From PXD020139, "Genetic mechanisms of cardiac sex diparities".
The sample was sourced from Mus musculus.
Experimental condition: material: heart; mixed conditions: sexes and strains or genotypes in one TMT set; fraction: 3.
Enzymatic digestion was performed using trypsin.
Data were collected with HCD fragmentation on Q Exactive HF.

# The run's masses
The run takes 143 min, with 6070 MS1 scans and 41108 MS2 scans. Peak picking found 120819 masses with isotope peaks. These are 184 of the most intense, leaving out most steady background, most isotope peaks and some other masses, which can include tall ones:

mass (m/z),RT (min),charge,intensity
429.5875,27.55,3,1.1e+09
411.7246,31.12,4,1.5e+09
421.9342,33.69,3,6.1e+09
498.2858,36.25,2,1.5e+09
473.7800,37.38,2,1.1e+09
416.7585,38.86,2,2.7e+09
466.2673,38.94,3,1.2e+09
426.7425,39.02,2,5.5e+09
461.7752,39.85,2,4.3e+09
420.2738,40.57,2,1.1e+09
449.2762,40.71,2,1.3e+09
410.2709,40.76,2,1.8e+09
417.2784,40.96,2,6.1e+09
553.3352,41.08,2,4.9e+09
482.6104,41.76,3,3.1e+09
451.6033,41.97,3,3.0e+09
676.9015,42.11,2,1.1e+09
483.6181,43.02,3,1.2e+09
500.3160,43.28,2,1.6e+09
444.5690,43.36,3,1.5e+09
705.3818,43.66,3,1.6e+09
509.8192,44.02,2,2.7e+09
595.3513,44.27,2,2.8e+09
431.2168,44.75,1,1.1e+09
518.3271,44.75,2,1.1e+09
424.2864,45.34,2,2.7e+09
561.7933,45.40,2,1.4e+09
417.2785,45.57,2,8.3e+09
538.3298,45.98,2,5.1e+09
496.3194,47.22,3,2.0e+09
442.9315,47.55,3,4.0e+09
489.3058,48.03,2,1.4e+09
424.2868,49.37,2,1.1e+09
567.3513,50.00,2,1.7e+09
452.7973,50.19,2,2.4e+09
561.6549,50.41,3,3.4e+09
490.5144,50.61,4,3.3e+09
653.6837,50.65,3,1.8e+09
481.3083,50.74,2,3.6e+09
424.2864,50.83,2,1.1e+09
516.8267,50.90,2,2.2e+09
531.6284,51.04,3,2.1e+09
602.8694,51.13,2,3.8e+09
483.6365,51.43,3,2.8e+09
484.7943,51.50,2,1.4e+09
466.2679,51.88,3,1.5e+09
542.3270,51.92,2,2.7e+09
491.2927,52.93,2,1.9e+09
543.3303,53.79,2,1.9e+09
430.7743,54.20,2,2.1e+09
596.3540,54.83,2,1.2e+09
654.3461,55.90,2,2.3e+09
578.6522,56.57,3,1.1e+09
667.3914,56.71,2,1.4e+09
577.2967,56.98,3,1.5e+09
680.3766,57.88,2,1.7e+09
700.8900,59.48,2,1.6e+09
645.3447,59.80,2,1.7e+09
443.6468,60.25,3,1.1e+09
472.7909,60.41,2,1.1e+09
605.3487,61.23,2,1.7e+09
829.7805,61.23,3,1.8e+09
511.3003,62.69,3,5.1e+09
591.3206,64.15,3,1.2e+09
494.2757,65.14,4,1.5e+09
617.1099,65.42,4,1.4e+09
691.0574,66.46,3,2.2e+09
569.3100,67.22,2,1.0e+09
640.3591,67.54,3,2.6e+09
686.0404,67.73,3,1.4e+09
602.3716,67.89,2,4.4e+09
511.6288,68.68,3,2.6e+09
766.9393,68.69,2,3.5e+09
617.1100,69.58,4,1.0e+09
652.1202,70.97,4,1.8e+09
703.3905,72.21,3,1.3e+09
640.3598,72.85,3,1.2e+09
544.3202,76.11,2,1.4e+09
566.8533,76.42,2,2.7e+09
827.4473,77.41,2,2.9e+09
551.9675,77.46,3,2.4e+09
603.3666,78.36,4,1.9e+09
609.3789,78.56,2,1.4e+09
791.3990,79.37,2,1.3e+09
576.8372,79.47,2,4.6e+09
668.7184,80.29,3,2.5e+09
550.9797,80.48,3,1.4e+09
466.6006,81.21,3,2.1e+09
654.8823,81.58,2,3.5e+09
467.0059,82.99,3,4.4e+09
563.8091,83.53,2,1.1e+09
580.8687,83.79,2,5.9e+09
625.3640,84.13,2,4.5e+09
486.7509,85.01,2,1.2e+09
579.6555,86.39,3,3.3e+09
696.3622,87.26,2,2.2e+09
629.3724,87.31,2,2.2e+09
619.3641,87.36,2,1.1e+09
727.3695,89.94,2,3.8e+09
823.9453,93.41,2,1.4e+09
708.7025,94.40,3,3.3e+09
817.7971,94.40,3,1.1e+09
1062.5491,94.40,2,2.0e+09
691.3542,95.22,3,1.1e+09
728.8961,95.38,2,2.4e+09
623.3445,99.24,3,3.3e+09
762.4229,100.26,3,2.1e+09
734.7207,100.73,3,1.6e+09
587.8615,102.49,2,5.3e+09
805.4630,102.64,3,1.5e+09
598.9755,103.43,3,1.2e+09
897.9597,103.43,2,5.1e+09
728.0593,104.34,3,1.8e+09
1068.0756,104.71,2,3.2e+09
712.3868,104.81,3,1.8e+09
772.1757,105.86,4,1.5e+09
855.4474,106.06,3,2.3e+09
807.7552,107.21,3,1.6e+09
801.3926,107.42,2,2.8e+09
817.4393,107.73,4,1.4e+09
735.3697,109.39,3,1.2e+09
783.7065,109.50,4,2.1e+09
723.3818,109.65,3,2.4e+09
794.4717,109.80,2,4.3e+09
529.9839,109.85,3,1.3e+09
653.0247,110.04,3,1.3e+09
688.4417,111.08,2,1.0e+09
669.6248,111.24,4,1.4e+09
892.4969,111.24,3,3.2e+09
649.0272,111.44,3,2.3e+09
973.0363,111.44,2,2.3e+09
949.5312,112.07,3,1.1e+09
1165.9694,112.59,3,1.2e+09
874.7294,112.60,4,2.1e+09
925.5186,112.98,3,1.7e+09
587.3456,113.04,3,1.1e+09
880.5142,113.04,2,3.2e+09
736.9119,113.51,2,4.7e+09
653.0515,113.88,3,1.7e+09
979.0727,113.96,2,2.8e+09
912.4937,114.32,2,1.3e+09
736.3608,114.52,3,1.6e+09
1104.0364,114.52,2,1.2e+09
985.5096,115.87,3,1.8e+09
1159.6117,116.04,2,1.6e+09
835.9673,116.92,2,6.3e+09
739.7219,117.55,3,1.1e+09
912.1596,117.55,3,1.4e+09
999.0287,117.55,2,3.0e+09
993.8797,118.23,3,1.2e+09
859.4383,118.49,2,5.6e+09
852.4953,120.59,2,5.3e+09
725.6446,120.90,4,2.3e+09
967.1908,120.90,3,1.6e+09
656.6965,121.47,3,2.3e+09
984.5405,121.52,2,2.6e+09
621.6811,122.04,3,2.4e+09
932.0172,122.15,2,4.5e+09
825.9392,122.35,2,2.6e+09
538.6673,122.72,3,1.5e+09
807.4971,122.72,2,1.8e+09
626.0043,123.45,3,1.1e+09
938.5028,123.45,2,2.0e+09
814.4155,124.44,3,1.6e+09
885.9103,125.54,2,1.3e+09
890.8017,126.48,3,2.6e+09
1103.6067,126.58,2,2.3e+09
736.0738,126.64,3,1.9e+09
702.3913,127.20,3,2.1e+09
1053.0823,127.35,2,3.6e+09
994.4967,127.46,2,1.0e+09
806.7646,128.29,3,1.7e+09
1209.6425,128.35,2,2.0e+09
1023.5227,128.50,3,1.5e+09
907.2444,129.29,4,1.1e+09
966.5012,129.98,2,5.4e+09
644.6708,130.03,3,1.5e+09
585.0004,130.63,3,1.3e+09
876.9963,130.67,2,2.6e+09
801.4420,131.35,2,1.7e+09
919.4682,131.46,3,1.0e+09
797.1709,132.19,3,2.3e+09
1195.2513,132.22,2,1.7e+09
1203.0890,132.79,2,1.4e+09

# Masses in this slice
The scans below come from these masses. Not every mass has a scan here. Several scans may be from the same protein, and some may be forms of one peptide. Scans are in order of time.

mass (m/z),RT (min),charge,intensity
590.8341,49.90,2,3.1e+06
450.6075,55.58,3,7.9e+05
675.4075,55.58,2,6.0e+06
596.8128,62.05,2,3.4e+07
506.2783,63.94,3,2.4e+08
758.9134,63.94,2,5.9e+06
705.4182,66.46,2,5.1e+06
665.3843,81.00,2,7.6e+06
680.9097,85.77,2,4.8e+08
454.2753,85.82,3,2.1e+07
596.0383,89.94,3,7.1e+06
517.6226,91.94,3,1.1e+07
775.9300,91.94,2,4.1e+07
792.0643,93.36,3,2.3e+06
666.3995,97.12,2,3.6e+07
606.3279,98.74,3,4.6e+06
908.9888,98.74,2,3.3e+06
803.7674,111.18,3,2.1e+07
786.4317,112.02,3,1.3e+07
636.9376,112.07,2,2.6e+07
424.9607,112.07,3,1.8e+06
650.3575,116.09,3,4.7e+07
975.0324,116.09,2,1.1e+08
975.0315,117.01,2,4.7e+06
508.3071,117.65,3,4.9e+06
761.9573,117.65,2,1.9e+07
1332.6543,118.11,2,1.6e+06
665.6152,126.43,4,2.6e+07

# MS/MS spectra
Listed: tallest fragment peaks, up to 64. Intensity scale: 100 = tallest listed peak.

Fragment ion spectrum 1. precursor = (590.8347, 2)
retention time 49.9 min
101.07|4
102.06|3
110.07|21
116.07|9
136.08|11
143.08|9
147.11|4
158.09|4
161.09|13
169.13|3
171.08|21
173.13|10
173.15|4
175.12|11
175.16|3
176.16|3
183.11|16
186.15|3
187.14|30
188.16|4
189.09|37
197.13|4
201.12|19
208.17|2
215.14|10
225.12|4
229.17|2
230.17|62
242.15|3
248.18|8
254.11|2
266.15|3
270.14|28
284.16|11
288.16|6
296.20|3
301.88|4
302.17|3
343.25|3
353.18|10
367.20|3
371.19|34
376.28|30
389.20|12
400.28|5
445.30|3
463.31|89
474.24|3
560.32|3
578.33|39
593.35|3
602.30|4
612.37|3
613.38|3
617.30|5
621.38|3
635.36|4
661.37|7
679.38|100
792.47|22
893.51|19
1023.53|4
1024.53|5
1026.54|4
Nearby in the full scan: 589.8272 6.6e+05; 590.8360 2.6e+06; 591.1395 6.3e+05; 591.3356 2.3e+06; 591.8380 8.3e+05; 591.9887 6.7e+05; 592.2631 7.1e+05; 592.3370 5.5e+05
Interpretation: STVTITDSK[TMT6plex]
Assignment confidence: 99%
Alternatives: nothing close
Fragment matches: 161.09 (a2), 171.08 (b2-18), 173.13 (int. TV-28), 183.11 (int. TV-18), 187.14 (int. TI-28), 189.09 (b2), 197.13 (int. TI-18), 201.12 (int. TV), 215.14 (int. TI), 230.17 (intact tag), 270.14 (b3-18), 284.16 (int. TVT-18), 288.16 (b3), 302.17 (int. TVT), 371.19 (b4-18), 376.28 (y1), 389.20 (b4), 445.30 (y2-18), 463.31 (y2), 560.32 (y3-18), 578.33 (y3), 661.37 (y4-18), 679.38 (y4), 792.47 (y5), 893.51 (y6)

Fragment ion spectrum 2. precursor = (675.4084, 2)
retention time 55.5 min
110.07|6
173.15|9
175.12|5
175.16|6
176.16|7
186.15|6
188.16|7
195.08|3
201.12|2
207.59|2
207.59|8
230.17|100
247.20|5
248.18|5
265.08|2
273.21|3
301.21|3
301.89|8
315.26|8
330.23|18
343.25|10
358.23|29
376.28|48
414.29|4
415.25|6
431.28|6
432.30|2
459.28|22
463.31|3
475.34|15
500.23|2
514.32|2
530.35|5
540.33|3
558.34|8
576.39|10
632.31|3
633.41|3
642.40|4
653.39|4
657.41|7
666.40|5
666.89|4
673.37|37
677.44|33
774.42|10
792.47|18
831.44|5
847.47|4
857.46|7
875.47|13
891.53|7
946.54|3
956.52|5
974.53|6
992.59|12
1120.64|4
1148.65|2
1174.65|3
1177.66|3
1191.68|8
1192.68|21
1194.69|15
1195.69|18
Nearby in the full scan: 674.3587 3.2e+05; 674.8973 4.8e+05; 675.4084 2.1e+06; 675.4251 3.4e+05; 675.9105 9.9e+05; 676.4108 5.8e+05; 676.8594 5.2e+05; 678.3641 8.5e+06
Interpretation: [TMT6plex]-QTVDTTVK[TMT6plex]
Assignment confidence: 99%
Alternatives: nothing close
Fragment matches: 201.12 (int. TV), 230.17 (intact tag), 330.23 (a1), 358.23 (b1), 376.28 (y1), 431.28 (a2), 459.28 (b2), 475.34 (y2), 530.35 (a3), 540.33 (b3-18), 558.34 (b3), 576.39 (y3), 666.40 (p-18^2), 666.89 (p-17^2), 673.37 (b4), 677.44 (y4), 774.42 (b5), 792.47 (y5), 847.47 (a6), 857.46 (b6-18), 875.47 (b6), 891.53 (y6), 946.54 (a7), 956.52 (b7-18), 974.53 (b7), 992.59 (y7)

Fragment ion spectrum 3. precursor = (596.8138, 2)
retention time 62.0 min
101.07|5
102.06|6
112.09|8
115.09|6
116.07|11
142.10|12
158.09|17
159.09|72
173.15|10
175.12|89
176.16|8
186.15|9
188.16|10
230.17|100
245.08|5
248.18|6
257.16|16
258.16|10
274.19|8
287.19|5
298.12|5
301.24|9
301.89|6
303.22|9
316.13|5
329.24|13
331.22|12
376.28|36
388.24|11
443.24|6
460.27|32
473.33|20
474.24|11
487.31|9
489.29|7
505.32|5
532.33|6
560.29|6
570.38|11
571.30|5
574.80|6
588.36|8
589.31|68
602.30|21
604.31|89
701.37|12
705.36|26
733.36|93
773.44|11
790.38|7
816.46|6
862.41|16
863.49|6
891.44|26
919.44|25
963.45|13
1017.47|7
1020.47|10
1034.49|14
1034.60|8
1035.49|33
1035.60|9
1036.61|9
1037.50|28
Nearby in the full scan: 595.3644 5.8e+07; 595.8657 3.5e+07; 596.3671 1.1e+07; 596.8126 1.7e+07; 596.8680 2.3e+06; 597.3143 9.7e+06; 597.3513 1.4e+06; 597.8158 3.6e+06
Interpretation: [TMT6plex]-TGTDEWVR
Assignment confidence: 99%
Alternatives: nothing close
Fragment matches: 102.06 (imm. E), 112.09 (imm. R-17), 158.09 (y1-17), 159.09 (imm. W), 175.12 (y1), 230.17 (intact tag), 245.08 (int. DE), 257.16 (y2-17), 274.19 (y2), 298.12 (int. EW-18), 303.22 (a1), 316.13 (int. EW), 331.22 (b1), 388.24 (b2), 443.24 (y3-17), 460.27 (y3), 489.29 (b3), 571.30 (y4-18), 589.31 (y4), 604.31 (b4), 705.36 (a5), 733.36 (b5), 862.41 (y7), 891.44 (a6), 919.44 (b6)

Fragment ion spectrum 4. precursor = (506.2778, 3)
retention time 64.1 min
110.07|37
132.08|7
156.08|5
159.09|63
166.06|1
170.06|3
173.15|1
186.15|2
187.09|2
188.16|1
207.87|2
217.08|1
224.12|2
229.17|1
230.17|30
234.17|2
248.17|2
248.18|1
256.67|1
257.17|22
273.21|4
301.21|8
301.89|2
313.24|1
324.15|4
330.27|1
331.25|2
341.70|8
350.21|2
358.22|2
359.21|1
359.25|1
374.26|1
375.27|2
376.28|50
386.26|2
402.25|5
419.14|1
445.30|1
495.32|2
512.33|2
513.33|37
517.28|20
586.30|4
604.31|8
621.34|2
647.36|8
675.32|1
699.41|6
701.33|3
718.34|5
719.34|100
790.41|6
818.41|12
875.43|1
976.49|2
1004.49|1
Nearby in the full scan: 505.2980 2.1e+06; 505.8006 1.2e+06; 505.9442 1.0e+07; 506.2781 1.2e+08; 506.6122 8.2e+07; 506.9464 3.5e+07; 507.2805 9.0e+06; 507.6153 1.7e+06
Interpretation: [TMT6plex]-ATDSDVWHK[TMT6plex]
Assignment confidence: 99%
Alternatives: nothing close
Fragment matches: 110.07 (imm. H), 159.09 (imm. W), 217.08 (int. TD), 230.17 (intact tag), 257.17 (y2^2), 273.21 (a1), 301.21 (b1), 324.15 (int. WH), 341.70 (y3-17^2), 350.21 (y3^2), 359.25 (y1-17), 374.26 (a2), 376.28 (y1), 402.25 (b2), 419.14 (int. TDSD), 495.32 (y2-18), 513.33 (y2), 517.28 (b3), 586.30 (b4-18), 604.31 (b4), 699.41 (y3), 701.33 (b5-18), 719.34 (b5), 790.41 (a6), 818.41 (b6), 976.49 (a7), 1004.49 (b7)

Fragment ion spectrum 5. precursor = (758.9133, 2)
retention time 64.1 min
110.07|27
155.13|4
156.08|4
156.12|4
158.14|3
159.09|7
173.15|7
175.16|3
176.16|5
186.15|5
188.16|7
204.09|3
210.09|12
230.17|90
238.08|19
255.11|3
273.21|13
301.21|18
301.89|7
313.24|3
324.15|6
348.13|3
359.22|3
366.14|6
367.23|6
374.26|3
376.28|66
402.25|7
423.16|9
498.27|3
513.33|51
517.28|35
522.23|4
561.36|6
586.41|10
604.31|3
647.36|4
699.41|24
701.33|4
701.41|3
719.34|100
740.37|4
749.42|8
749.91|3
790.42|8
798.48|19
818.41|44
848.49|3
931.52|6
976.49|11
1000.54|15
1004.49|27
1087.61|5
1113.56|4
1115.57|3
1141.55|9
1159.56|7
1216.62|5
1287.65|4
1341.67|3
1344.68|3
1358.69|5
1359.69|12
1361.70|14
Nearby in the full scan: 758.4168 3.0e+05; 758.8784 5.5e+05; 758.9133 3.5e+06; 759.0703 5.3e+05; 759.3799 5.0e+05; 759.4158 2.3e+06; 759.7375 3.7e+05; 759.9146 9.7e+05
Same neutral mass as scan 4, at another charge and at about the same time. Recurring here: that scan's b3, b4, b5, b6, b7, y1, y2 and y3.
Interpretation: [TMT6plex]-ATDSDVWHK[TMT6plex]
Assignment confidence: 99%
Alternatives: nothing close
Fragment matches: 110.07 (imm. H), 159.09 (imm. W), 230.17 (intact tag), 273.21 (a1), 301.21 (b1), 324.15 (int. WH), 374.26 (a2), 376.28 (y1), 402.25 (b2), 513.33 (y2), 517.28 (b3), 604.31 (b4), 699.41 (y3), 701.33 (b5-18), 719.34 (b5), 749.91 (p-18^2), 790.42 (a6), 798.48 (y4), 818.41 (b6), 976.49 (a7), 1000.54 (y6), 1004.49 (b7), 1113.56 (a8), 1115.57 (y7), 1141.55 (b8), 1216.62 (y8)

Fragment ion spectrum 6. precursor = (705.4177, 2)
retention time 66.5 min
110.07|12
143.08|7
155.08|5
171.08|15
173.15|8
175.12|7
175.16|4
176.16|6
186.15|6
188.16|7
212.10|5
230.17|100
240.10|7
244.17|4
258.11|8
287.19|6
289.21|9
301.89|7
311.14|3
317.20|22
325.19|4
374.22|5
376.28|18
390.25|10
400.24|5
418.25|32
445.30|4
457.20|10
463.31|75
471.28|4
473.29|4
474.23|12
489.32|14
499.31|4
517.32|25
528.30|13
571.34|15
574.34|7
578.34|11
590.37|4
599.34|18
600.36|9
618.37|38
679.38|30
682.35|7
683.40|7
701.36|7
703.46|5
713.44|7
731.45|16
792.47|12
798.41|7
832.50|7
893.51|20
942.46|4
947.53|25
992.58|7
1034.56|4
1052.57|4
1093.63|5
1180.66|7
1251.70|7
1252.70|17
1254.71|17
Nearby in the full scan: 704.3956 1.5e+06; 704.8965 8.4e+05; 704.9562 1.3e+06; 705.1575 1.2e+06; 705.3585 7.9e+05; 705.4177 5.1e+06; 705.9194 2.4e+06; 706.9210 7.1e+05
Relative to scan 1, this peptide measures about 229.17 Da heavier. The peaks in common include scan 1's y1, y2, y3, y4, y5 and y6. Shifted by that mass: that scan's b2 to 418.25, b3 to 517.32, b4 to 618.37.
Interpretation: [TMT6plex]-STVTITDSK[TMT6plex]
Assignment confidence: 99%
Alternatives: nothing close
Fragment matches: 230.17 (intact tag), 289.21 (a1), 317.20 (b1), 376.28 (y1), 390.25 (a2), 400.24 (b2-18), 418.25 (b2), 445.30 (y2-18), 463.31 (y2), 489.32 (a3), 499.31 (b3-18), 517.32 (b3), 578.34 (y3), 590.37 (a4), 600.36 (b4-18), 618.37 (b4), 679.38 (y4), 703.46 (a5), 713.44 (b5-18), 731.45 (b5), 792.47 (y5), 832.50 (b6), 893.51 (y6), 947.53 (b7), 992.58 (y7), 1034.56 (b8), 1093.63 (y8)

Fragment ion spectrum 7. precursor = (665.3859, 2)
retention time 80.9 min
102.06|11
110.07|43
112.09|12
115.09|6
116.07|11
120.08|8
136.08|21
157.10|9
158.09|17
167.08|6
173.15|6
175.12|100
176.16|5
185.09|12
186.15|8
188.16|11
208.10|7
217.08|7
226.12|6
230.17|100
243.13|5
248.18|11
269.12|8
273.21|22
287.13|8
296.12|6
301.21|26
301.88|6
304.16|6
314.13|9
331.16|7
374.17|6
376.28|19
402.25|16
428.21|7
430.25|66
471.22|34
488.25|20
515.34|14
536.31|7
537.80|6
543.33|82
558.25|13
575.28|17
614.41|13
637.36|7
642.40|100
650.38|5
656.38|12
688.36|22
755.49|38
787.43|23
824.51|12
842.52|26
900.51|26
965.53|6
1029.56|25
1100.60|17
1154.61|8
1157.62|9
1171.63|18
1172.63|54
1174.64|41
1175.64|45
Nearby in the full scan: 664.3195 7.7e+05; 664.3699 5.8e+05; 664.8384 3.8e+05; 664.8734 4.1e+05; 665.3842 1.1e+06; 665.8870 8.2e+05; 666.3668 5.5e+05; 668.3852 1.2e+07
Interpretation: [TMT6plex]-AELVISPSER
Assignment confidence: 99%
Alternatives: nothing close
Fragment matches: 102.06 (imm. E), 112.09 (imm. R-17), 157.10 (int. SP-28), 158.09 (y1-17), 167.08 (int. SP-18), 175.12 (y1), 185.09 (int. SP), 217.08 (int. SE), 230.17 (intact tag), 243.13 (int. EL), 273.21 (a1), 287.13 (y2-17), 296.12 (int. PSE-18), 301.21 (b1), 304.16 (y2), 314.13 (int. PSE), 374.17 (y3-17), 402.25 (a2), 430.25 (b2), 471.22 (y4-17), 488.25 (y4), 515.34 (a3), 543.33 (b3), 558.25 (y5-17), 575.28 (y5), 614.41 (a4), 642.40 (b4), 656.38 (p-18^2), 688.36 (y6), 755.49 (b5), 787.43 (y7), 824.51 (b6-18), 842.52 (b6), 900.51 (y8), 1029.56 (y9)

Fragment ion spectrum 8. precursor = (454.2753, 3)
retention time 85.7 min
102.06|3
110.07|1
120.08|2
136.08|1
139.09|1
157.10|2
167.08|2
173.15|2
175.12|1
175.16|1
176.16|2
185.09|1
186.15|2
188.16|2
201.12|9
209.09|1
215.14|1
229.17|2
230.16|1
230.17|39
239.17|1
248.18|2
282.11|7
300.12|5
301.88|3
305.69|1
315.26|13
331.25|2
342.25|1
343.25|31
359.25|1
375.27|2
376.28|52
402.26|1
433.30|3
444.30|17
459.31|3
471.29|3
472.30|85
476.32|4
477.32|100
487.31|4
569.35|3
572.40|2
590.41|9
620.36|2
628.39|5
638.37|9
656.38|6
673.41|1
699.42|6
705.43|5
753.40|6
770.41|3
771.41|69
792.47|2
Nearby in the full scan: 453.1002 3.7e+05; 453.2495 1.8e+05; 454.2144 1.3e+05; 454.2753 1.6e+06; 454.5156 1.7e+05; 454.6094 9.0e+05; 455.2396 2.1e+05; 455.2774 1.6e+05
Interpretation: [TMT6plex]-LEPSDITK[TMT6plex]
Assignment confidence: 99%
Alternatives: nothing close
Fragment matches: 102.06 (imm. E), 157.10 (int. PS-28), 167.08 (int. PS-18), 185.09 (int. PS), 215.14 (int. IT), 230.16 (y2-18^2), 230.17 (intact tag), 239.17 (y2^2), 282.11 (int. PSD-18), 300.12 (int. PSD), 315.26 (a1), 343.25 (b1), 359.25 (y1-17), 376.28 (y1), 444.30 (a2), 459.31 (y2-18), 472.30 (b2), 477.32 (y2), 569.35 (b3), 572.40 (y3-18), 590.41 (y3), 628.39 (a4), 638.37 (b4-18), 656.38 (b4), 705.43 (y4), 753.40 (b5-18), 771.41 (b5), 792.47 (y5)

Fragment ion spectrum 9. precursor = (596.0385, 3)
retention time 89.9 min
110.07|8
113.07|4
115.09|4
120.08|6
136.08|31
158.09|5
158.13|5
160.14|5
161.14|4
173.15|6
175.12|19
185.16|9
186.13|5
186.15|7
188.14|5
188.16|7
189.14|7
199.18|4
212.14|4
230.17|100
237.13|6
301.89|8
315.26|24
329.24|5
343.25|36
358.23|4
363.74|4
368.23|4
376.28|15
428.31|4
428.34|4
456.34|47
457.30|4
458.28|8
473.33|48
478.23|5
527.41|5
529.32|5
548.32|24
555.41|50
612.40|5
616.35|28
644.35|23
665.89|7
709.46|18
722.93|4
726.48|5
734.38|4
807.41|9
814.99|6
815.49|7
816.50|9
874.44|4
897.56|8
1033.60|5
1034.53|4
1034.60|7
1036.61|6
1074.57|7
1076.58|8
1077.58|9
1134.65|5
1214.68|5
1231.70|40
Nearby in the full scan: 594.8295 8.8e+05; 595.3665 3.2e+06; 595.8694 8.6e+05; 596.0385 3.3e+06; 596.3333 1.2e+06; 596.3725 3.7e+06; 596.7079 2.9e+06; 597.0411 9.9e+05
Interpretation: [TMT6plex]-ILVPSTGYPRPK[TMT6plex]
Assignment confidence: 99%
Alternatives: nothing close
Fragment matches: 136.08 (imm. Y), 230.17 (intact tag), 315.26 (a1), 343.25 (b1), 363.74 (y4^2), 376.28 (y1), 428.34 (a2), 456.34 (b2), 473.33 (y2), 527.41 (a3), 555.41 (b3), 612.40 (y3-17), 616.35 (y9^2), 665.89 (y10^2), 709.46 (y4-17), 726.48 (y4), 897.56 (b7), 1134.65 (y8), 1214.68 (y9-17), 1231.70 (y9)
Likely also present: [TMT6plex]-LDADYPLR/2 at m/z 596.33, with 175.12 (y1), 458.28 (b2), 529.32 (b3), 548.32 (y4), 644.35 (b4), 734.38 (y6), 807.41 (b5)

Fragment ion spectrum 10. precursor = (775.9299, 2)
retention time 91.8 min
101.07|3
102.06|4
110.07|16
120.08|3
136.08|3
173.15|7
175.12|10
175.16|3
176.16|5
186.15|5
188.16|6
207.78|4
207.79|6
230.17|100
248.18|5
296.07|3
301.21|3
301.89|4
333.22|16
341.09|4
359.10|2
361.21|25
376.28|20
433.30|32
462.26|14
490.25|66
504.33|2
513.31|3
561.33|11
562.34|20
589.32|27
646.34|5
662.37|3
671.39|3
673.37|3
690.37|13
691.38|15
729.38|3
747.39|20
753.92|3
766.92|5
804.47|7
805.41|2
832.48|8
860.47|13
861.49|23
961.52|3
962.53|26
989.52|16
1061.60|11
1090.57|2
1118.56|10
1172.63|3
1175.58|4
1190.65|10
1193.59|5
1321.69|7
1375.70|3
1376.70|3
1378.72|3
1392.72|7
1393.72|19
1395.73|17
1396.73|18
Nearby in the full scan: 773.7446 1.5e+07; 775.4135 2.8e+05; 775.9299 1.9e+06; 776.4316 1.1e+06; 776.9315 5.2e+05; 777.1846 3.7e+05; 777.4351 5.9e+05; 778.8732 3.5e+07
Interpretation: [TMT6plex]-MEVTGLEEGK[TMT6plex]
Assignment confidence: 99%
Alternatives: nothing close
Fragment matches: 102.06 (imm. E), 230.17 (intact tag), 333.22 (a1), 361.21 (b1), 376.28 (y1), 433.30 (y2), 462.26 (a2), 490.25 (b2), 561.33 (a3), 562.34 (y3), 589.32 (b3), 662.37 (a4), 673.37 (y4-18), 690.37 (b4), 691.38 (y4), 729.38 (b5-18), 747.39 (b5), 766.92 (p-18^2), 804.47 (y5), 832.48 (a6), 860.47 (b6), 861.49 (y6), 961.52 (a7), 962.53 (y7), 989.52 (b7), 1061.60 (y8), 1090.57 (a8), 1118.56 (b8), 1172.63 (y9-18), 1175.58 (b9), 1190.65 (y9)

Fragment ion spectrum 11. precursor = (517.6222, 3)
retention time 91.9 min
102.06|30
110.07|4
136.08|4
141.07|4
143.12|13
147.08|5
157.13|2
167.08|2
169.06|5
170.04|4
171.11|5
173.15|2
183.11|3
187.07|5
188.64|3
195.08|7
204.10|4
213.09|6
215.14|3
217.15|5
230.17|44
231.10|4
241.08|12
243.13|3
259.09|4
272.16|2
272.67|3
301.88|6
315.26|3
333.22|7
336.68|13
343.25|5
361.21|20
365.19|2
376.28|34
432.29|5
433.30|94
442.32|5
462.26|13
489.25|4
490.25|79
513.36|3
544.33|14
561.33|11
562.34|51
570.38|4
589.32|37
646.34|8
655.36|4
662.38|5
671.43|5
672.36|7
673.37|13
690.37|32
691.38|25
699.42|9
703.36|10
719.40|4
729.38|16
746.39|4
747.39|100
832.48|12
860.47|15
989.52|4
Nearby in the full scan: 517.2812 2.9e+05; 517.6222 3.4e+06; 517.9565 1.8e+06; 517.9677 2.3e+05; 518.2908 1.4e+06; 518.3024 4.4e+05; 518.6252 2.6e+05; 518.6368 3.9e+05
Same neutral mass as scan 10, at another charge and at about the same time. Shared peaks include scan 10's b4, b5, b6, b7, y1, y2, y3 and y4.
Interpretation: [TMT6plex]-MEVTGLEEGK[TMT6plex]
Assignment confidence: 99%
Alternatives: nothing close
Fragment matches: 102.06 (imm. E), 143.12 (int. GL-28), 169.06 (int. EG-18), 171.11 (int. GL), 187.07 (int. EG), 188.64 (y1^2), 215.14 (int. LE-28), 217.15 (y2^2), 230.17 (intact tag), 231.10 (int. EE-28), 241.08 (int. EE-18), 243.13 (int. LE), 259.09 (int. EE), 272.16 (int. TGL), 272.67 (y3-18^2), 333.22 (a1), 361.21 (b1), 376.28 (y1), 433.30 (y2), 462.26 (a2), 490.25 (b2), 544.33 (y3-18), 561.33 (a3), 562.34 (y3), 589.32 (b3), 662.38 (a4), 672.36 (b4-18), 673.37 (y4-18), 690.37 (b4), 691.38 (y4), 719.40 (a5), 729.38 (b5-18), 747.39 (b5), 832.48 (a6), 860.47 (b6), 989.52 (b7)

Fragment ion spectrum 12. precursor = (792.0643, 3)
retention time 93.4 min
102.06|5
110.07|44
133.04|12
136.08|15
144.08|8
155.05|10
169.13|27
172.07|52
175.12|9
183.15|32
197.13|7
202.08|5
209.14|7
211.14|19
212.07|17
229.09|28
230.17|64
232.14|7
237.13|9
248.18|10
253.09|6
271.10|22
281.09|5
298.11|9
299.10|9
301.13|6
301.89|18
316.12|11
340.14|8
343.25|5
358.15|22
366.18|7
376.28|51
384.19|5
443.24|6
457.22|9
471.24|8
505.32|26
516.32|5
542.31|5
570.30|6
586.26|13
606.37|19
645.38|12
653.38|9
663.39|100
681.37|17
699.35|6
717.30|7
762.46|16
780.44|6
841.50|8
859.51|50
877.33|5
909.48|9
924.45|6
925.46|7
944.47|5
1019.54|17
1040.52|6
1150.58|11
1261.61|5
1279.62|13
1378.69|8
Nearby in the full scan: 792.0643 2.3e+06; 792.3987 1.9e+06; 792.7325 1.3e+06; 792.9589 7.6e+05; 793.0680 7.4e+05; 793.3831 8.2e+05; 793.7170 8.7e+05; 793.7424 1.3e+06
Interpretation: NGGSPIIGYHVEMC[Carbamidomethyl]PVGTEK[TMT6plex]
Assignment confidence: 99%
Alternatives: nothing close
Fragment matches: 102.06 (imm. E), 110.07 (imm. H), 133.04 (imm. C(cam)), 136.08 (imm. Y), 144.08 (a2), 155.05 (b2-17), 169.13 (int. PV-28), 172.07 (b2), 183.15 (int. PI-28), 197.13 (int. PV), 202.08 (int. GGS), 209.14 (int. HV-28), 211.14 (int. PI), 212.07 (b3-17), 229.09 (b3), 230.17 (intact tag), 237.13 (int. HV), 298.11 (b4-18), 299.10 (b4-17), 301.13 (int. YH), 316.12 (b4), 358.15 (int. GYH), 366.18 (int. HVE), 376.28 (y1), 457.22 (int. GYHV), 471.24 (int. IGYH), 505.32 (y2), 606.37 (y3), 645.38 (y4-18), 663.39 (y4), 681.37 (int. PIIGYH), 762.46 (y5), 841.50 (y6-18), 859.51 (y6), 1019.54 (y7), 1150.58 (y8), 1261.61 (y9-18), 1279.62 (y9), 1378.69 (y10)

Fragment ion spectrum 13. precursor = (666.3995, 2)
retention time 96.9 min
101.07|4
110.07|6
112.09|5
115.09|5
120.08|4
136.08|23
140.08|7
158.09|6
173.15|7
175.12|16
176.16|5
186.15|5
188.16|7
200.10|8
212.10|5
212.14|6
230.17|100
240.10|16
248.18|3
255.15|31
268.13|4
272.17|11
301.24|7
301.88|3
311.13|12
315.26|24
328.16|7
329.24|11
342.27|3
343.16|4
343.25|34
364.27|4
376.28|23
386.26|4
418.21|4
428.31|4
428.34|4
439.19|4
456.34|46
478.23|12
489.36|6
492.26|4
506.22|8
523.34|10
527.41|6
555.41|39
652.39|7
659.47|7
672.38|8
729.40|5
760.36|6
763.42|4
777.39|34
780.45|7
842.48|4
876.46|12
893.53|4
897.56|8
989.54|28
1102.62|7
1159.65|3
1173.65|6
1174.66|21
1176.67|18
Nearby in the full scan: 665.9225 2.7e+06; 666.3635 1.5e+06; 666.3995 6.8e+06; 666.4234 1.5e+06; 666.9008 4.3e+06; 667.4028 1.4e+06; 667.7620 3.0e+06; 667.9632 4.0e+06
Compared with scan 9, this peptide measures about 454.31 Da lighter. Shared peaks include that scan's b1, b2, b3 and b7. Shifted by that mass: scan 9's y4 to 272.17 (y2 here), y9 to 777.39 (y7 here).
Interpretation: [TMT6plex]-ILVPSTGYPR
Assignment confidence: 99%
Alternatives: nothing close
Fragment matches: 112.09 (imm. R-17), 136.08 (imm. Y), 158.09 (y1-17), 175.12 (y1), 230.17 (intact tag), 255.15 (y2-17), 272.17 (y2), 315.26 (a1), 343.16 (int. PSTG), 343.25 (b1), 418.21 (y3-17), 428.34 (a2), 456.34 (b2), 492.26 (y4), 506.22 (int. PSTGY), 527.41 (a3), 555.41 (b3), 760.36 (y7-17), 777.39 (y7), 876.46 (y8), 897.56 (b7), 989.54 (y9)

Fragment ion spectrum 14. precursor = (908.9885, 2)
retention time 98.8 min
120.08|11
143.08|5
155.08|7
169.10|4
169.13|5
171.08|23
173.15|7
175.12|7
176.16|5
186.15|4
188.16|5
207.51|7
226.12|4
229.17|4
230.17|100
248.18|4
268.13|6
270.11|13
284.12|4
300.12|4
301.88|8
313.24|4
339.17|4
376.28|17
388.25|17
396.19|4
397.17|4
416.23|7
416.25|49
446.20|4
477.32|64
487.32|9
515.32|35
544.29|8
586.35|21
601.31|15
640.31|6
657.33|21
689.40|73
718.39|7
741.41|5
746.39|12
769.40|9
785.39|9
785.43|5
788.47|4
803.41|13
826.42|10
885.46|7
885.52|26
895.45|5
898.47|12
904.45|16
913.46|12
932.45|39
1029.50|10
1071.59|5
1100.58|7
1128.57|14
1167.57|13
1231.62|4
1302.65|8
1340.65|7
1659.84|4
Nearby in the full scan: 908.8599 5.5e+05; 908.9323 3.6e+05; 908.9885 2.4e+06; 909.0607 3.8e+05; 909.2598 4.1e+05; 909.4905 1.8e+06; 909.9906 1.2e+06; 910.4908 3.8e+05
Interpretation: [TMT6plex]-WVAC[Carbamidomethyl]GEPVPDTK[TMT6plex]
Assignment confidence: 99%
Alternatives: nothing close
Fragment matches: 230.17 (intact tag), 284.12 (int. GEP), 376.28 (y1), 388.25 (a1), 416.25 (b1), 477.32 (y2), 487.32 (a2), 515.32 (b2), 586.35 (b3), 689.40 (y4), 718.39 (a4), 746.39 (b4), 785.39 (b5-18), 788.47 (y5), 803.41 (b5), 885.52 (y6), 904.45 (a6), 932.45 (b6), 1029.50 (b7), 1071.59 (y8), 1100.58 (a8), 1128.57 (b8), 1231.62 (y9), 1302.65 (y10), 1340.65 (b10)

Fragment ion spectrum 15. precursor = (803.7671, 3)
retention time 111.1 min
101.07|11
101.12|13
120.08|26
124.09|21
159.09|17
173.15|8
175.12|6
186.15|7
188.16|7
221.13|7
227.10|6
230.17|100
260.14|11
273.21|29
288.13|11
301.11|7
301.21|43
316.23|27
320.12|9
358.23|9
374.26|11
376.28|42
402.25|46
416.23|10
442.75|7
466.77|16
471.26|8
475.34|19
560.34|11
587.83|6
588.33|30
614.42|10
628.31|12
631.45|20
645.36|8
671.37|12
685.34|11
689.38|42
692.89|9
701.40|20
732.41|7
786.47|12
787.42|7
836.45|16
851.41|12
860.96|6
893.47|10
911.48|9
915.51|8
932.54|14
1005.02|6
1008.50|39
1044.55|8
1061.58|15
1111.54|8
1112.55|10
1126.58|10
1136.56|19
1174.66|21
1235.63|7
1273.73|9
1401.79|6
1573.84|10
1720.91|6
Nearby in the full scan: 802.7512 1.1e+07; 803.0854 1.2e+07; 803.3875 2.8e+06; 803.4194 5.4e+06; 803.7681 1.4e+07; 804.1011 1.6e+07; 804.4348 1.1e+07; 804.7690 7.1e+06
Interpretation: [TMT6plex]-ATWTFGDQVLEEGDRVK[TMT6plex]
Assignment confidence: 99%
Alternatives: nothing close
Fragment matches: 101.07 (imm. Q), 120.08 (imm. F), 159.09 (imm. W), 230.17 (intact tag), 260.14 (int. TW-28), 273.21 (a1), 288.13 (int. TW), 301.11 (int. GDQ), 301.21 (b1), 316.23 (y3^2), 320.12 (int. FGD), 374.26 (a2), 376.28 (y1), 402.25 (b2), 466.77 (y6^2), 475.34 (y2), 560.34 (a3), 587.83 (y8^2), 588.33 (b3), 614.42 (y3-17), 631.45 (y3), 671.37 (b4-18), 689.38 (b4), 692.89 (y10-17^2), 701.40 (y10^2), 786.47 (y5-17), 787.42 (y12^2), 836.45 (b5), 860.96 (y13^2), 893.47 (b6), 911.48 (y14^2), 915.51 (y6-17), 932.54 (y6), 1008.50 (b7), 1044.55 (y7-17), 1061.58 (y7), 1136.56 (b8), 1174.66 (y8), 1235.63 (b9), 1273.73 (y9), 1401.79 (y10), 1573.84 (y12), 1720.91 (y13)

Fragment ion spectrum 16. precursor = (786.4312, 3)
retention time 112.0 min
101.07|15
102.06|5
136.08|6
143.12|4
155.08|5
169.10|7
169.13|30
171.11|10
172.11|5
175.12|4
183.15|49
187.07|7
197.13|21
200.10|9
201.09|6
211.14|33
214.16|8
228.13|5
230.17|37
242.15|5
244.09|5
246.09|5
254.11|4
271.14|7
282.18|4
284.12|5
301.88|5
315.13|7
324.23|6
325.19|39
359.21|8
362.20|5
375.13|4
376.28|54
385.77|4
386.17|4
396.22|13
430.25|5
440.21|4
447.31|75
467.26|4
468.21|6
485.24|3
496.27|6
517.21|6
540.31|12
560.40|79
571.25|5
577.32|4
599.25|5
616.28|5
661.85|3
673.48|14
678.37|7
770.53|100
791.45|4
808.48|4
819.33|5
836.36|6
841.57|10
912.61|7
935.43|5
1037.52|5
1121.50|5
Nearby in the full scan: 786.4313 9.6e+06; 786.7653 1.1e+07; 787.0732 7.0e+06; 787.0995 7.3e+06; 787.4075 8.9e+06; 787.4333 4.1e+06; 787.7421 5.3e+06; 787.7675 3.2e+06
Interpretation: VAAENMYGVGEPVQAAPIIAK[TMT6plex]
Assignment confidence: 99%
Alternatives: nothing close
Fragment matches: 101.07 (imm. Q), 102.06 (imm. E), 136.08 (imm. Y), 143.12 (a2), 169.10 (int. AP), 169.13 (int. PV-28), 171.11 (b2), 172.11 (int. QA-28), 183.15 (int. PI-28), 187.07 (int. GE), 197.13 (int. PV), 200.10 (int. QA), 201.09 (int. AE), 211.14 (int. PI), 214.16 (a3), 228.13 (int. VQ), 230.17 (intact tag), 242.15 (b3), 244.09 (int. EN), 246.09 (int. NM), 271.14 (int. QAA), 282.18 (int. API), 284.12 (int. GEP), 315.13 (int. AEN), 324.23 (int. PII), 325.19 (int. PVQ), 375.13 (int. ENM), 376.28 (y1), 385.77 (y5^2), 386.17 (int. AAEN), 396.22 (int. PVQA), 447.31 (y2), 467.26 (int. PVQAA), 468.21 (b5-17), 485.24 (b5), 560.40 (y3), 599.25 (b6-17), 616.28 (b6), 673.48 (y4), 770.53 (y5), 819.33 (b8-17), 836.36 (b8), 841.57 (y6), 912.61 (y7), 935.43 (b9), 1121.50 (b11)

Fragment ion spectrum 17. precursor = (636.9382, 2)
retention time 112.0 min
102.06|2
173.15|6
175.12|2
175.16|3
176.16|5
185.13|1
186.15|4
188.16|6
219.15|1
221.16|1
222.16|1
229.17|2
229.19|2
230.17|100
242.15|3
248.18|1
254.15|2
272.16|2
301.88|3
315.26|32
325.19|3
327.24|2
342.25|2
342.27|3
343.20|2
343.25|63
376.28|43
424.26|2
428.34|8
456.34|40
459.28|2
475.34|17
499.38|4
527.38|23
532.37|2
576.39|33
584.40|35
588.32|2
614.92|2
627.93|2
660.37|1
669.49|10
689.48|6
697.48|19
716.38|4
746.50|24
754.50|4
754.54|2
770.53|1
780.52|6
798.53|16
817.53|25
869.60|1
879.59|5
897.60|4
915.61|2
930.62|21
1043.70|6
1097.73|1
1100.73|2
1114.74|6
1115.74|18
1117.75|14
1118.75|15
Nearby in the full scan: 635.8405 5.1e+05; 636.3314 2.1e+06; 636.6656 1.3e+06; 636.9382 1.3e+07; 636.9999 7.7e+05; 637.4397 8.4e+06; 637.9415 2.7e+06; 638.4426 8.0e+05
Interpretation: [TMT6plex]-LLAGITVK[TMT6plex]
Assignment confidence: 99%
Alternatives: nothing close
Fragment matches: 185.13 (int. LA), 230.17 (intact tag), 242.15 (int. LAG), 254.15 (int. GIT-18), 272.16 (int. GIT), 315.26 (a1), 343.20 (int. AGIT), 343.25 (b1), 376.28 (y1), 428.34 (a2), 456.34 (b2), 475.34 (y2), 499.38 (a3), 527.38 (b3), 576.39 (y3), 584.40 (b4), 627.93 (p-18^2), 669.49 (a5), 689.48 (y4), 697.48 (b5), 746.50 (y5), 770.53 (a6), 780.52 (b6-18), 798.53 (b6), 817.53 (y6), 869.60 (a7), 879.59 (b7-18), 897.60 (b7), 930.62 (y7)

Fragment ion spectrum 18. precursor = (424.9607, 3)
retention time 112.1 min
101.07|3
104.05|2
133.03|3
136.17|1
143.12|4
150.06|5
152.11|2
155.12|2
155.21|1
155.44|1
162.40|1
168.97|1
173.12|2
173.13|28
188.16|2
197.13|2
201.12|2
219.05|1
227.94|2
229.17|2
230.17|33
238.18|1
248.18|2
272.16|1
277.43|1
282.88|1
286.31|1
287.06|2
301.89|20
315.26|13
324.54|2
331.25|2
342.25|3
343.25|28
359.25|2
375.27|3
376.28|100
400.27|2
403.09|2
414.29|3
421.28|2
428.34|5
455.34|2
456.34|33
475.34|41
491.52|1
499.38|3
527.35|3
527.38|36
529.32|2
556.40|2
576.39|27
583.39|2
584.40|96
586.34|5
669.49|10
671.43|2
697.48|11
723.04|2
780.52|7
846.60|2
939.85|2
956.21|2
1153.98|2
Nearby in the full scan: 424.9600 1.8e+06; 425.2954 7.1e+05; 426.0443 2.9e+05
The same neutral mass as scan 17, in a different charge state and at about the same time. Shared peaks include that scan's b1, b2, b3, b4, b5, y1, y2 and y3.
Interpretation: [TMT6plex]-LLAGITVK[TMT6plex]
Assignment confidence: 99%
Alternatives: nothing close
Fragment matches: 173.13 (int. TV-28), 201.12 (int. TV), 230.17 (intact tag), 238.18 (y2^2), 272.16 (int. GIT), 315.26 (a1), 343.25 (b1), 359.25 (y1-17), 376.28 (y1), 400.27 (y6-18^2), 428.34 (a2), 456.34 (b2), 475.34 (y2), 499.38 (a3), 527.38 (b3), 556.40 (a4), 576.39 (y3), 584.40 (b4), 669.49 (a5), 697.48 (b5), 780.52 (b6-18)

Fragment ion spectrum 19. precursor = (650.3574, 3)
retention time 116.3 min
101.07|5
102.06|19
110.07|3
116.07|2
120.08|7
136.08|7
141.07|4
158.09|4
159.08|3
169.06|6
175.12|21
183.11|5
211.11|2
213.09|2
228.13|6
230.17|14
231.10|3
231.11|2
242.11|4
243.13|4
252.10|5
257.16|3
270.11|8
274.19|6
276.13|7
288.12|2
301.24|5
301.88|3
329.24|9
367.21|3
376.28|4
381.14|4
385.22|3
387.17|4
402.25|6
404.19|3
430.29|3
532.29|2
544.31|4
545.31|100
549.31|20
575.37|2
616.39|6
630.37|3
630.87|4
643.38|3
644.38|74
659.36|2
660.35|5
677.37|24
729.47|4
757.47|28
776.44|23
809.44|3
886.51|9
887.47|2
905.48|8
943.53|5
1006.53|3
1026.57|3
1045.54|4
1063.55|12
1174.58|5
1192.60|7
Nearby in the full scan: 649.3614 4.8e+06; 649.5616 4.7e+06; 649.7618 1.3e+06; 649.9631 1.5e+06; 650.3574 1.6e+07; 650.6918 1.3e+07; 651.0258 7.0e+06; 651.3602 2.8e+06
Interpretation: [TMT6plex]-VTDVIEGTEVQFQVR
Assignment confidence: 99%
Alternatives: nothing close
Fragment matches: 101.07 (imm. Q), 102.06 (imm. E), 120.08 (imm. F), 141.07 (int. GT-18), 158.09 (y1-17), 159.08 (int. GT), 175.12 (y1), 213.09 (int. TE-18), 228.13 (int. VQ), 230.17 (intact tag), 231.10 (int. TE), 243.13 (int. IE), 257.16 (y2-17), 270.11 (int. EGT-18), 274.19 (y2), 276.13 (int. QF), 288.12 (int. EGT), 301.24 (a1), 329.24 (b1), 385.22 (y3-17), 402.25 (y3), 404.19 (int. QFQ), 430.29 (b2), 545.31 (b3), 549.31 (y4), 616.39 (a4), 644.38 (b4), 660.35 (y5-17), 677.37 (y5), 729.47 (a5), 757.47 (b5), 776.44 (y6), 886.51 (b6), 887.47 (y7-18), 905.48 (y7), 943.53 (b7), 1006.53 (y8), 1026.57 (b8-18), 1045.54 (y9-18), 1063.55 (y9), 1174.58 (y10-18), 1192.60 (y10)

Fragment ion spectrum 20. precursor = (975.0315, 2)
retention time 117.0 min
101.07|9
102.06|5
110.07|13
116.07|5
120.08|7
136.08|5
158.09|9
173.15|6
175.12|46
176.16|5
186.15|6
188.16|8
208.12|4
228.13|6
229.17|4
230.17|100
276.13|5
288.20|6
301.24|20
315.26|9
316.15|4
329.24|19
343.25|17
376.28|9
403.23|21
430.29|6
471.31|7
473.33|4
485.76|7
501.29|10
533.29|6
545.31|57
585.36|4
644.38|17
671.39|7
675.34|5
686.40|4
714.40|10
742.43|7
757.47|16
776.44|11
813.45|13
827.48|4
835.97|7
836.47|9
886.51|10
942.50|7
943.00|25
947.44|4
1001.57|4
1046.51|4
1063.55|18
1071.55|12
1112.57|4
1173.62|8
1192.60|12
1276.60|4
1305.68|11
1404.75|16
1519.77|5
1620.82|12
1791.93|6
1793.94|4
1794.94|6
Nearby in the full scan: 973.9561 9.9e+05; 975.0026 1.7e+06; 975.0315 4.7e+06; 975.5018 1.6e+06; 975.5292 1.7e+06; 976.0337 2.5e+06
Same neutral mass as scan 19, in a different charge state. Recurring here: that scan's b3, b4, b5, b6, y1, y6, y9 and y10.
Interpretation: [TMT6plex]-VTDVIEGTEVQFQVR
Assignment confidence: 99%
Alternatives: nothing close
Fragment matches: 101.07 (imm. Q), 102.06 (imm. E), 120.08 (imm. F), 158.09 (y1-17), 175.12 (y1), 228.13 (int. VQ), 230.17 (intact tag), 276.13 (int. QF), 301.24 (a1), 316.15 (int. TDV), 329.24 (b1), 430.29 (b2), 545.31 (b3), 644.38 (b4), 757.47 (b5), 776.44 (y6), 886.51 (b6), 1063.55 (y9), 1173.62 (b9), 1192.60 (y10), 1305.68 (y11), 1404.75 (y12), 1519.77 (y13), 1620.82 (y14)

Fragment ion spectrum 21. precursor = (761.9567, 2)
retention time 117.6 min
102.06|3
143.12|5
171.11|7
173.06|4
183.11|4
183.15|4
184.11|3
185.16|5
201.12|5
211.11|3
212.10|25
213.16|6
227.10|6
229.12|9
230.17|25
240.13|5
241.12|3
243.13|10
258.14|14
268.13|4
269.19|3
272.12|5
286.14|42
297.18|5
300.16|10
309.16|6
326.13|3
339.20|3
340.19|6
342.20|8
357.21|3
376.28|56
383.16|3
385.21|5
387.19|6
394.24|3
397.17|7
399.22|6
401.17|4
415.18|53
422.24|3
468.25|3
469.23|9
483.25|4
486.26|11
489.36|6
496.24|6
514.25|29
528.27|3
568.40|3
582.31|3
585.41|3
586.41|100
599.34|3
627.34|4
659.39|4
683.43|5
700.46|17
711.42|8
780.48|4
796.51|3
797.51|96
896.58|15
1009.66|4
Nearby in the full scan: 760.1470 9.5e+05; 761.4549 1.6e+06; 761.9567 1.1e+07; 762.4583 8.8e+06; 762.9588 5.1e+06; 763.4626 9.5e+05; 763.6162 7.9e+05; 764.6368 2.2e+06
Interpretation: DGLEVIVPNPIK[TMT6plex]
Assignment confidence: 99%
Alternatives: nothing close
Fragment matches: 102.06 (imm. E), 143.12 (int. GL-28), 171.11 (int. GL), 173.06 (b2), 184.11 (int. PN-28), 185.16 (int. VI-28), 201.12 (int. EV-28), 211.11 (int. EV-18), 212.10 (int. PN), 213.16 (int. VI), 229.12 (int. EV), 230.17 (intact tag), 243.13 (int. LE), 258.14 (a3), 268.13 (b3-18), 286.14 (b3), 300.16 (int. GLE), 309.16 (int. PNP), 342.20 (int. LEV), 376.28 (y1), 387.19 (a4), 397.17 (b4-18), 399.22 (int. GLEV), 415.18 (b4), 422.24 (int. PNPI), 486.26 (a5), 489.36 (y2), 496.24 (b5-18), 514.25 (b5), 568.40 (y3-18), 586.41 (y3), 599.34 (a6), 627.34 (b6), 683.43 (y4-17), 700.46 (y4), 780.48 (y5-17), 797.51 (y5), 896.58 (y6), 1009.66 (y7)

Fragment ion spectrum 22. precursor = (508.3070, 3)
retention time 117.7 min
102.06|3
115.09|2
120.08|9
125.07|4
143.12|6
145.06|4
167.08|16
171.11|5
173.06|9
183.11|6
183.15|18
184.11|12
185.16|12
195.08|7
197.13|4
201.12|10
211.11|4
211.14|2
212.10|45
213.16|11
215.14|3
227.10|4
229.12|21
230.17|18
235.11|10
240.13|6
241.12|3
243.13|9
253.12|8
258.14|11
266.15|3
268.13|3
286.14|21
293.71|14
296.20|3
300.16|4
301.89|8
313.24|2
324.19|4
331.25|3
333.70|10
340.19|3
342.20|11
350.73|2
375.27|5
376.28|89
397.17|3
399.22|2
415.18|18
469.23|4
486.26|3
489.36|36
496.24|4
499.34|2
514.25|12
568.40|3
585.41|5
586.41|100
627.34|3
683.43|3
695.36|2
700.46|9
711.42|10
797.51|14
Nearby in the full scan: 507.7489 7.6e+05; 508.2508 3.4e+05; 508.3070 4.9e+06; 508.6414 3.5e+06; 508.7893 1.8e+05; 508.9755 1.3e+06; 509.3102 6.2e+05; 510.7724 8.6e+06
Same neutral mass as scan 21, at another charge and at about the same time. Recurring here: that scan's b4, b5, b6, y1, y2, y3, y4 and y5.
Interpretation: DGLEVIVPNPIK[TMT6plex]
Assignment confidence: 99%
Alternatives: nothing close
Fragment matches: 102.06 (imm. E), 143.12 (int. GL-28), 145.06 (a2), 171.11 (int. GL), 173.06 (b2), 183.15 (int. PI-28), 184.11 (int. PN-28), 185.16 (int. VI-28), 197.13 (int. VP), 201.12 (int. EV-28), 211.11 (int. EV-18), 211.14 (int. PI), 212.10 (int. PN), 213.16 (int. VI), 215.14 (int. LE-28), 229.12 (int. EV), 230.17 (intact tag), 243.13 (int. LE), 258.14 (a3), 268.13 (b3-18), 286.14 (b3), 293.71 (y3^2), 300.16 (int. GLE), 324.19 (int. LEV-18), 342.20 (int. LEV), 350.73 (y4^2), 376.28 (y1), 397.17 (b4-18), 399.22 (int. GLEV), 415.18 (b4), 486.26 (a5), 489.36 (y2), 496.24 (b5-18), 514.25 (b5), 568.40 (y3-18), 586.41 (y3), 627.34 (b6), 683.43 (y4-17), 700.46 (y4), 797.51 (y5)

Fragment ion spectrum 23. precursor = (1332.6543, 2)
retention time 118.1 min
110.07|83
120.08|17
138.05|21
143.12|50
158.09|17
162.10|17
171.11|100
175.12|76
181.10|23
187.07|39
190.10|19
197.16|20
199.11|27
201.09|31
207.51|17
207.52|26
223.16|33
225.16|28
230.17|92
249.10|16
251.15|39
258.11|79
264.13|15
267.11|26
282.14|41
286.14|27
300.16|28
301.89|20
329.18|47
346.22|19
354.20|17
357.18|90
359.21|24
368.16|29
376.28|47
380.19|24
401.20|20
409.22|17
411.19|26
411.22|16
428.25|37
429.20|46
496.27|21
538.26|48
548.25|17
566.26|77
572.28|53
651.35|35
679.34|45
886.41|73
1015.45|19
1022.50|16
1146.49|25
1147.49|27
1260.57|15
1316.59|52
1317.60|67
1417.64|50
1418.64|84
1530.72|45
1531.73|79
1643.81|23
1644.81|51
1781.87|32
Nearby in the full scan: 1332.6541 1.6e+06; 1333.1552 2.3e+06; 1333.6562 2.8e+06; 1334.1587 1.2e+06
Interpretation: VAEGVPTTEHLLTGLMEGQEYSFR
Assignment confidence: 99%
Alternatives: nothing close
Fragment matches: 110.07 (imm. H), 120.08 (imm. F), 143.12 (a2), 158.09 (y1-17), 171.11 (b2), 175.12 (y1), 258.11 (int. AEG), 282.14 (b3-18), 286.14 (int. EGV), 300.16 (b3), 329.18 (a4), 357.18 (b4), 368.16 (int. TEH), 380.19 (int. EHL), 409.22 (y3), 429.20 (int. PTTE), 566.26 (int. PTTEH), 572.28 (y4), 679.34 (int. PTTEHL), 886.41 (y7), 1015.45 (y8), 1146.49 (y9), 1147.49 (y9 M+1), 1316.59 (y11), 1317.60 (y11 M+1), 1417.64 (y12), 1418.64 (y12 M+1), 1530.72 (y13), 1531.73 (y13 M+1), 1643.81 (y14)

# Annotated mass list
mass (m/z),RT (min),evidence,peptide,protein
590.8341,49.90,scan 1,STVTITDSK[TMT6plex],Ttn
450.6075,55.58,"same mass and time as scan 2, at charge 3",[TMT6plex]-QTVDTTVK[TMT6plex],Ttn
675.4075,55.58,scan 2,[TMT6plex]-QTVDTTVK[TMT6plex],Ttn
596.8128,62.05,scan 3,[TMT6plex]-TGTDEWVR,Ttn
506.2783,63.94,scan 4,[TMT6plex]-ATDSDVWHK[TMT6plex],Ttn
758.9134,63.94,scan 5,[TMT6plex]-ATDSDVWHK[TMT6plex],Ttn
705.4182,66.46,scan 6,[TMT6plex]-STVTITDSK[TMT6plex],Ttn
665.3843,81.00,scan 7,[TMT6plex]-AELVISPSER,Ttn
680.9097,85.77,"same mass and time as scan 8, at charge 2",[TMT6plex]-LEPSDITK[TMT6plex],Ttn
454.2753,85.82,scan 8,[TMT6plex]-LEPSDITK[TMT6plex],Ttn
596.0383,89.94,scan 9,[TMT6plex]-ILVPSTGYPRPK[TMT6plex],Ttn
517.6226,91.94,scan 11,[TMT6plex]-MEVTGLEEGK[TMT6plex],Ttn
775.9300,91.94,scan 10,[TMT6plex]-MEVTGLEEGK[TMT6plex],Ttn
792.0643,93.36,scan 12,NGGSPIIGYHVEMC[Carbamidomethyl]PVGTEK[TMT6plex],Ttn
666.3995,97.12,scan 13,[TMT6plex]-ILVPSTGYPR,Ttn
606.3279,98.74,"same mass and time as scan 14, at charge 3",[TMT6plex]-WVAC[Carbamidomethyl]GEPVPDTK[TMT6plex],Ttn
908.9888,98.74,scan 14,[TMT6plex]-WVAC[Carbamidomethyl]GEPVPDTK[TMT6plex],Ttn
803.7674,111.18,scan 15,[TMT6plex]-ATWTFGDQVLEEGDRVK[TMT6plex],Ttn
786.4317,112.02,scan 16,VAAENMYGVGEPVQAAPIIAK[TMT6plex],Ttn
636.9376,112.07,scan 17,[TMT6plex]-LLAGITVK[TMT6plex],Ttn
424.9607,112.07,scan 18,[TMT6plex]-LLAGITVK[TMT6plex],Ttn
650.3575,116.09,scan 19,[TMT6plex]-VTDVIEGTEVQFQVR,Ttn
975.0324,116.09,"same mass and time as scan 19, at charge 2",[TMT6plex]-VTDVIEGTEVQFQVR,Ttn
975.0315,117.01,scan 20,[TMT6plex]-VTDVIEGTEVQFQVR,Ttn
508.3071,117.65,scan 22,DGLEVIVPNPIK[TMT6plex],Ttn
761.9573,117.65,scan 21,DGLEVIVPNPIK[TMT6plex],Ttn
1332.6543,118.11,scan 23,VAEGVPTTEHLLTGLMEGQEYSFR,Ttn
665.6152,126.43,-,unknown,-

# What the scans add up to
- Scans 1, 2, 3, 4, 5, 6, 7, 8, 9, 10, 11, 12, 13, 14, 15, 16, 17, 18, 19, 20, 21, 22 and 23: 17 peptides of Titin (Ttn, A2ASS6). These scans cover residues 15191-15231, 15239-15248, 15423-15444, 15485-15492, 15535-15543, 15613-15621, 15646-15666, 15678-15685, 15814-15845, 15920-15927, 16034-16048 and 16100-16119 of its 35213 residues.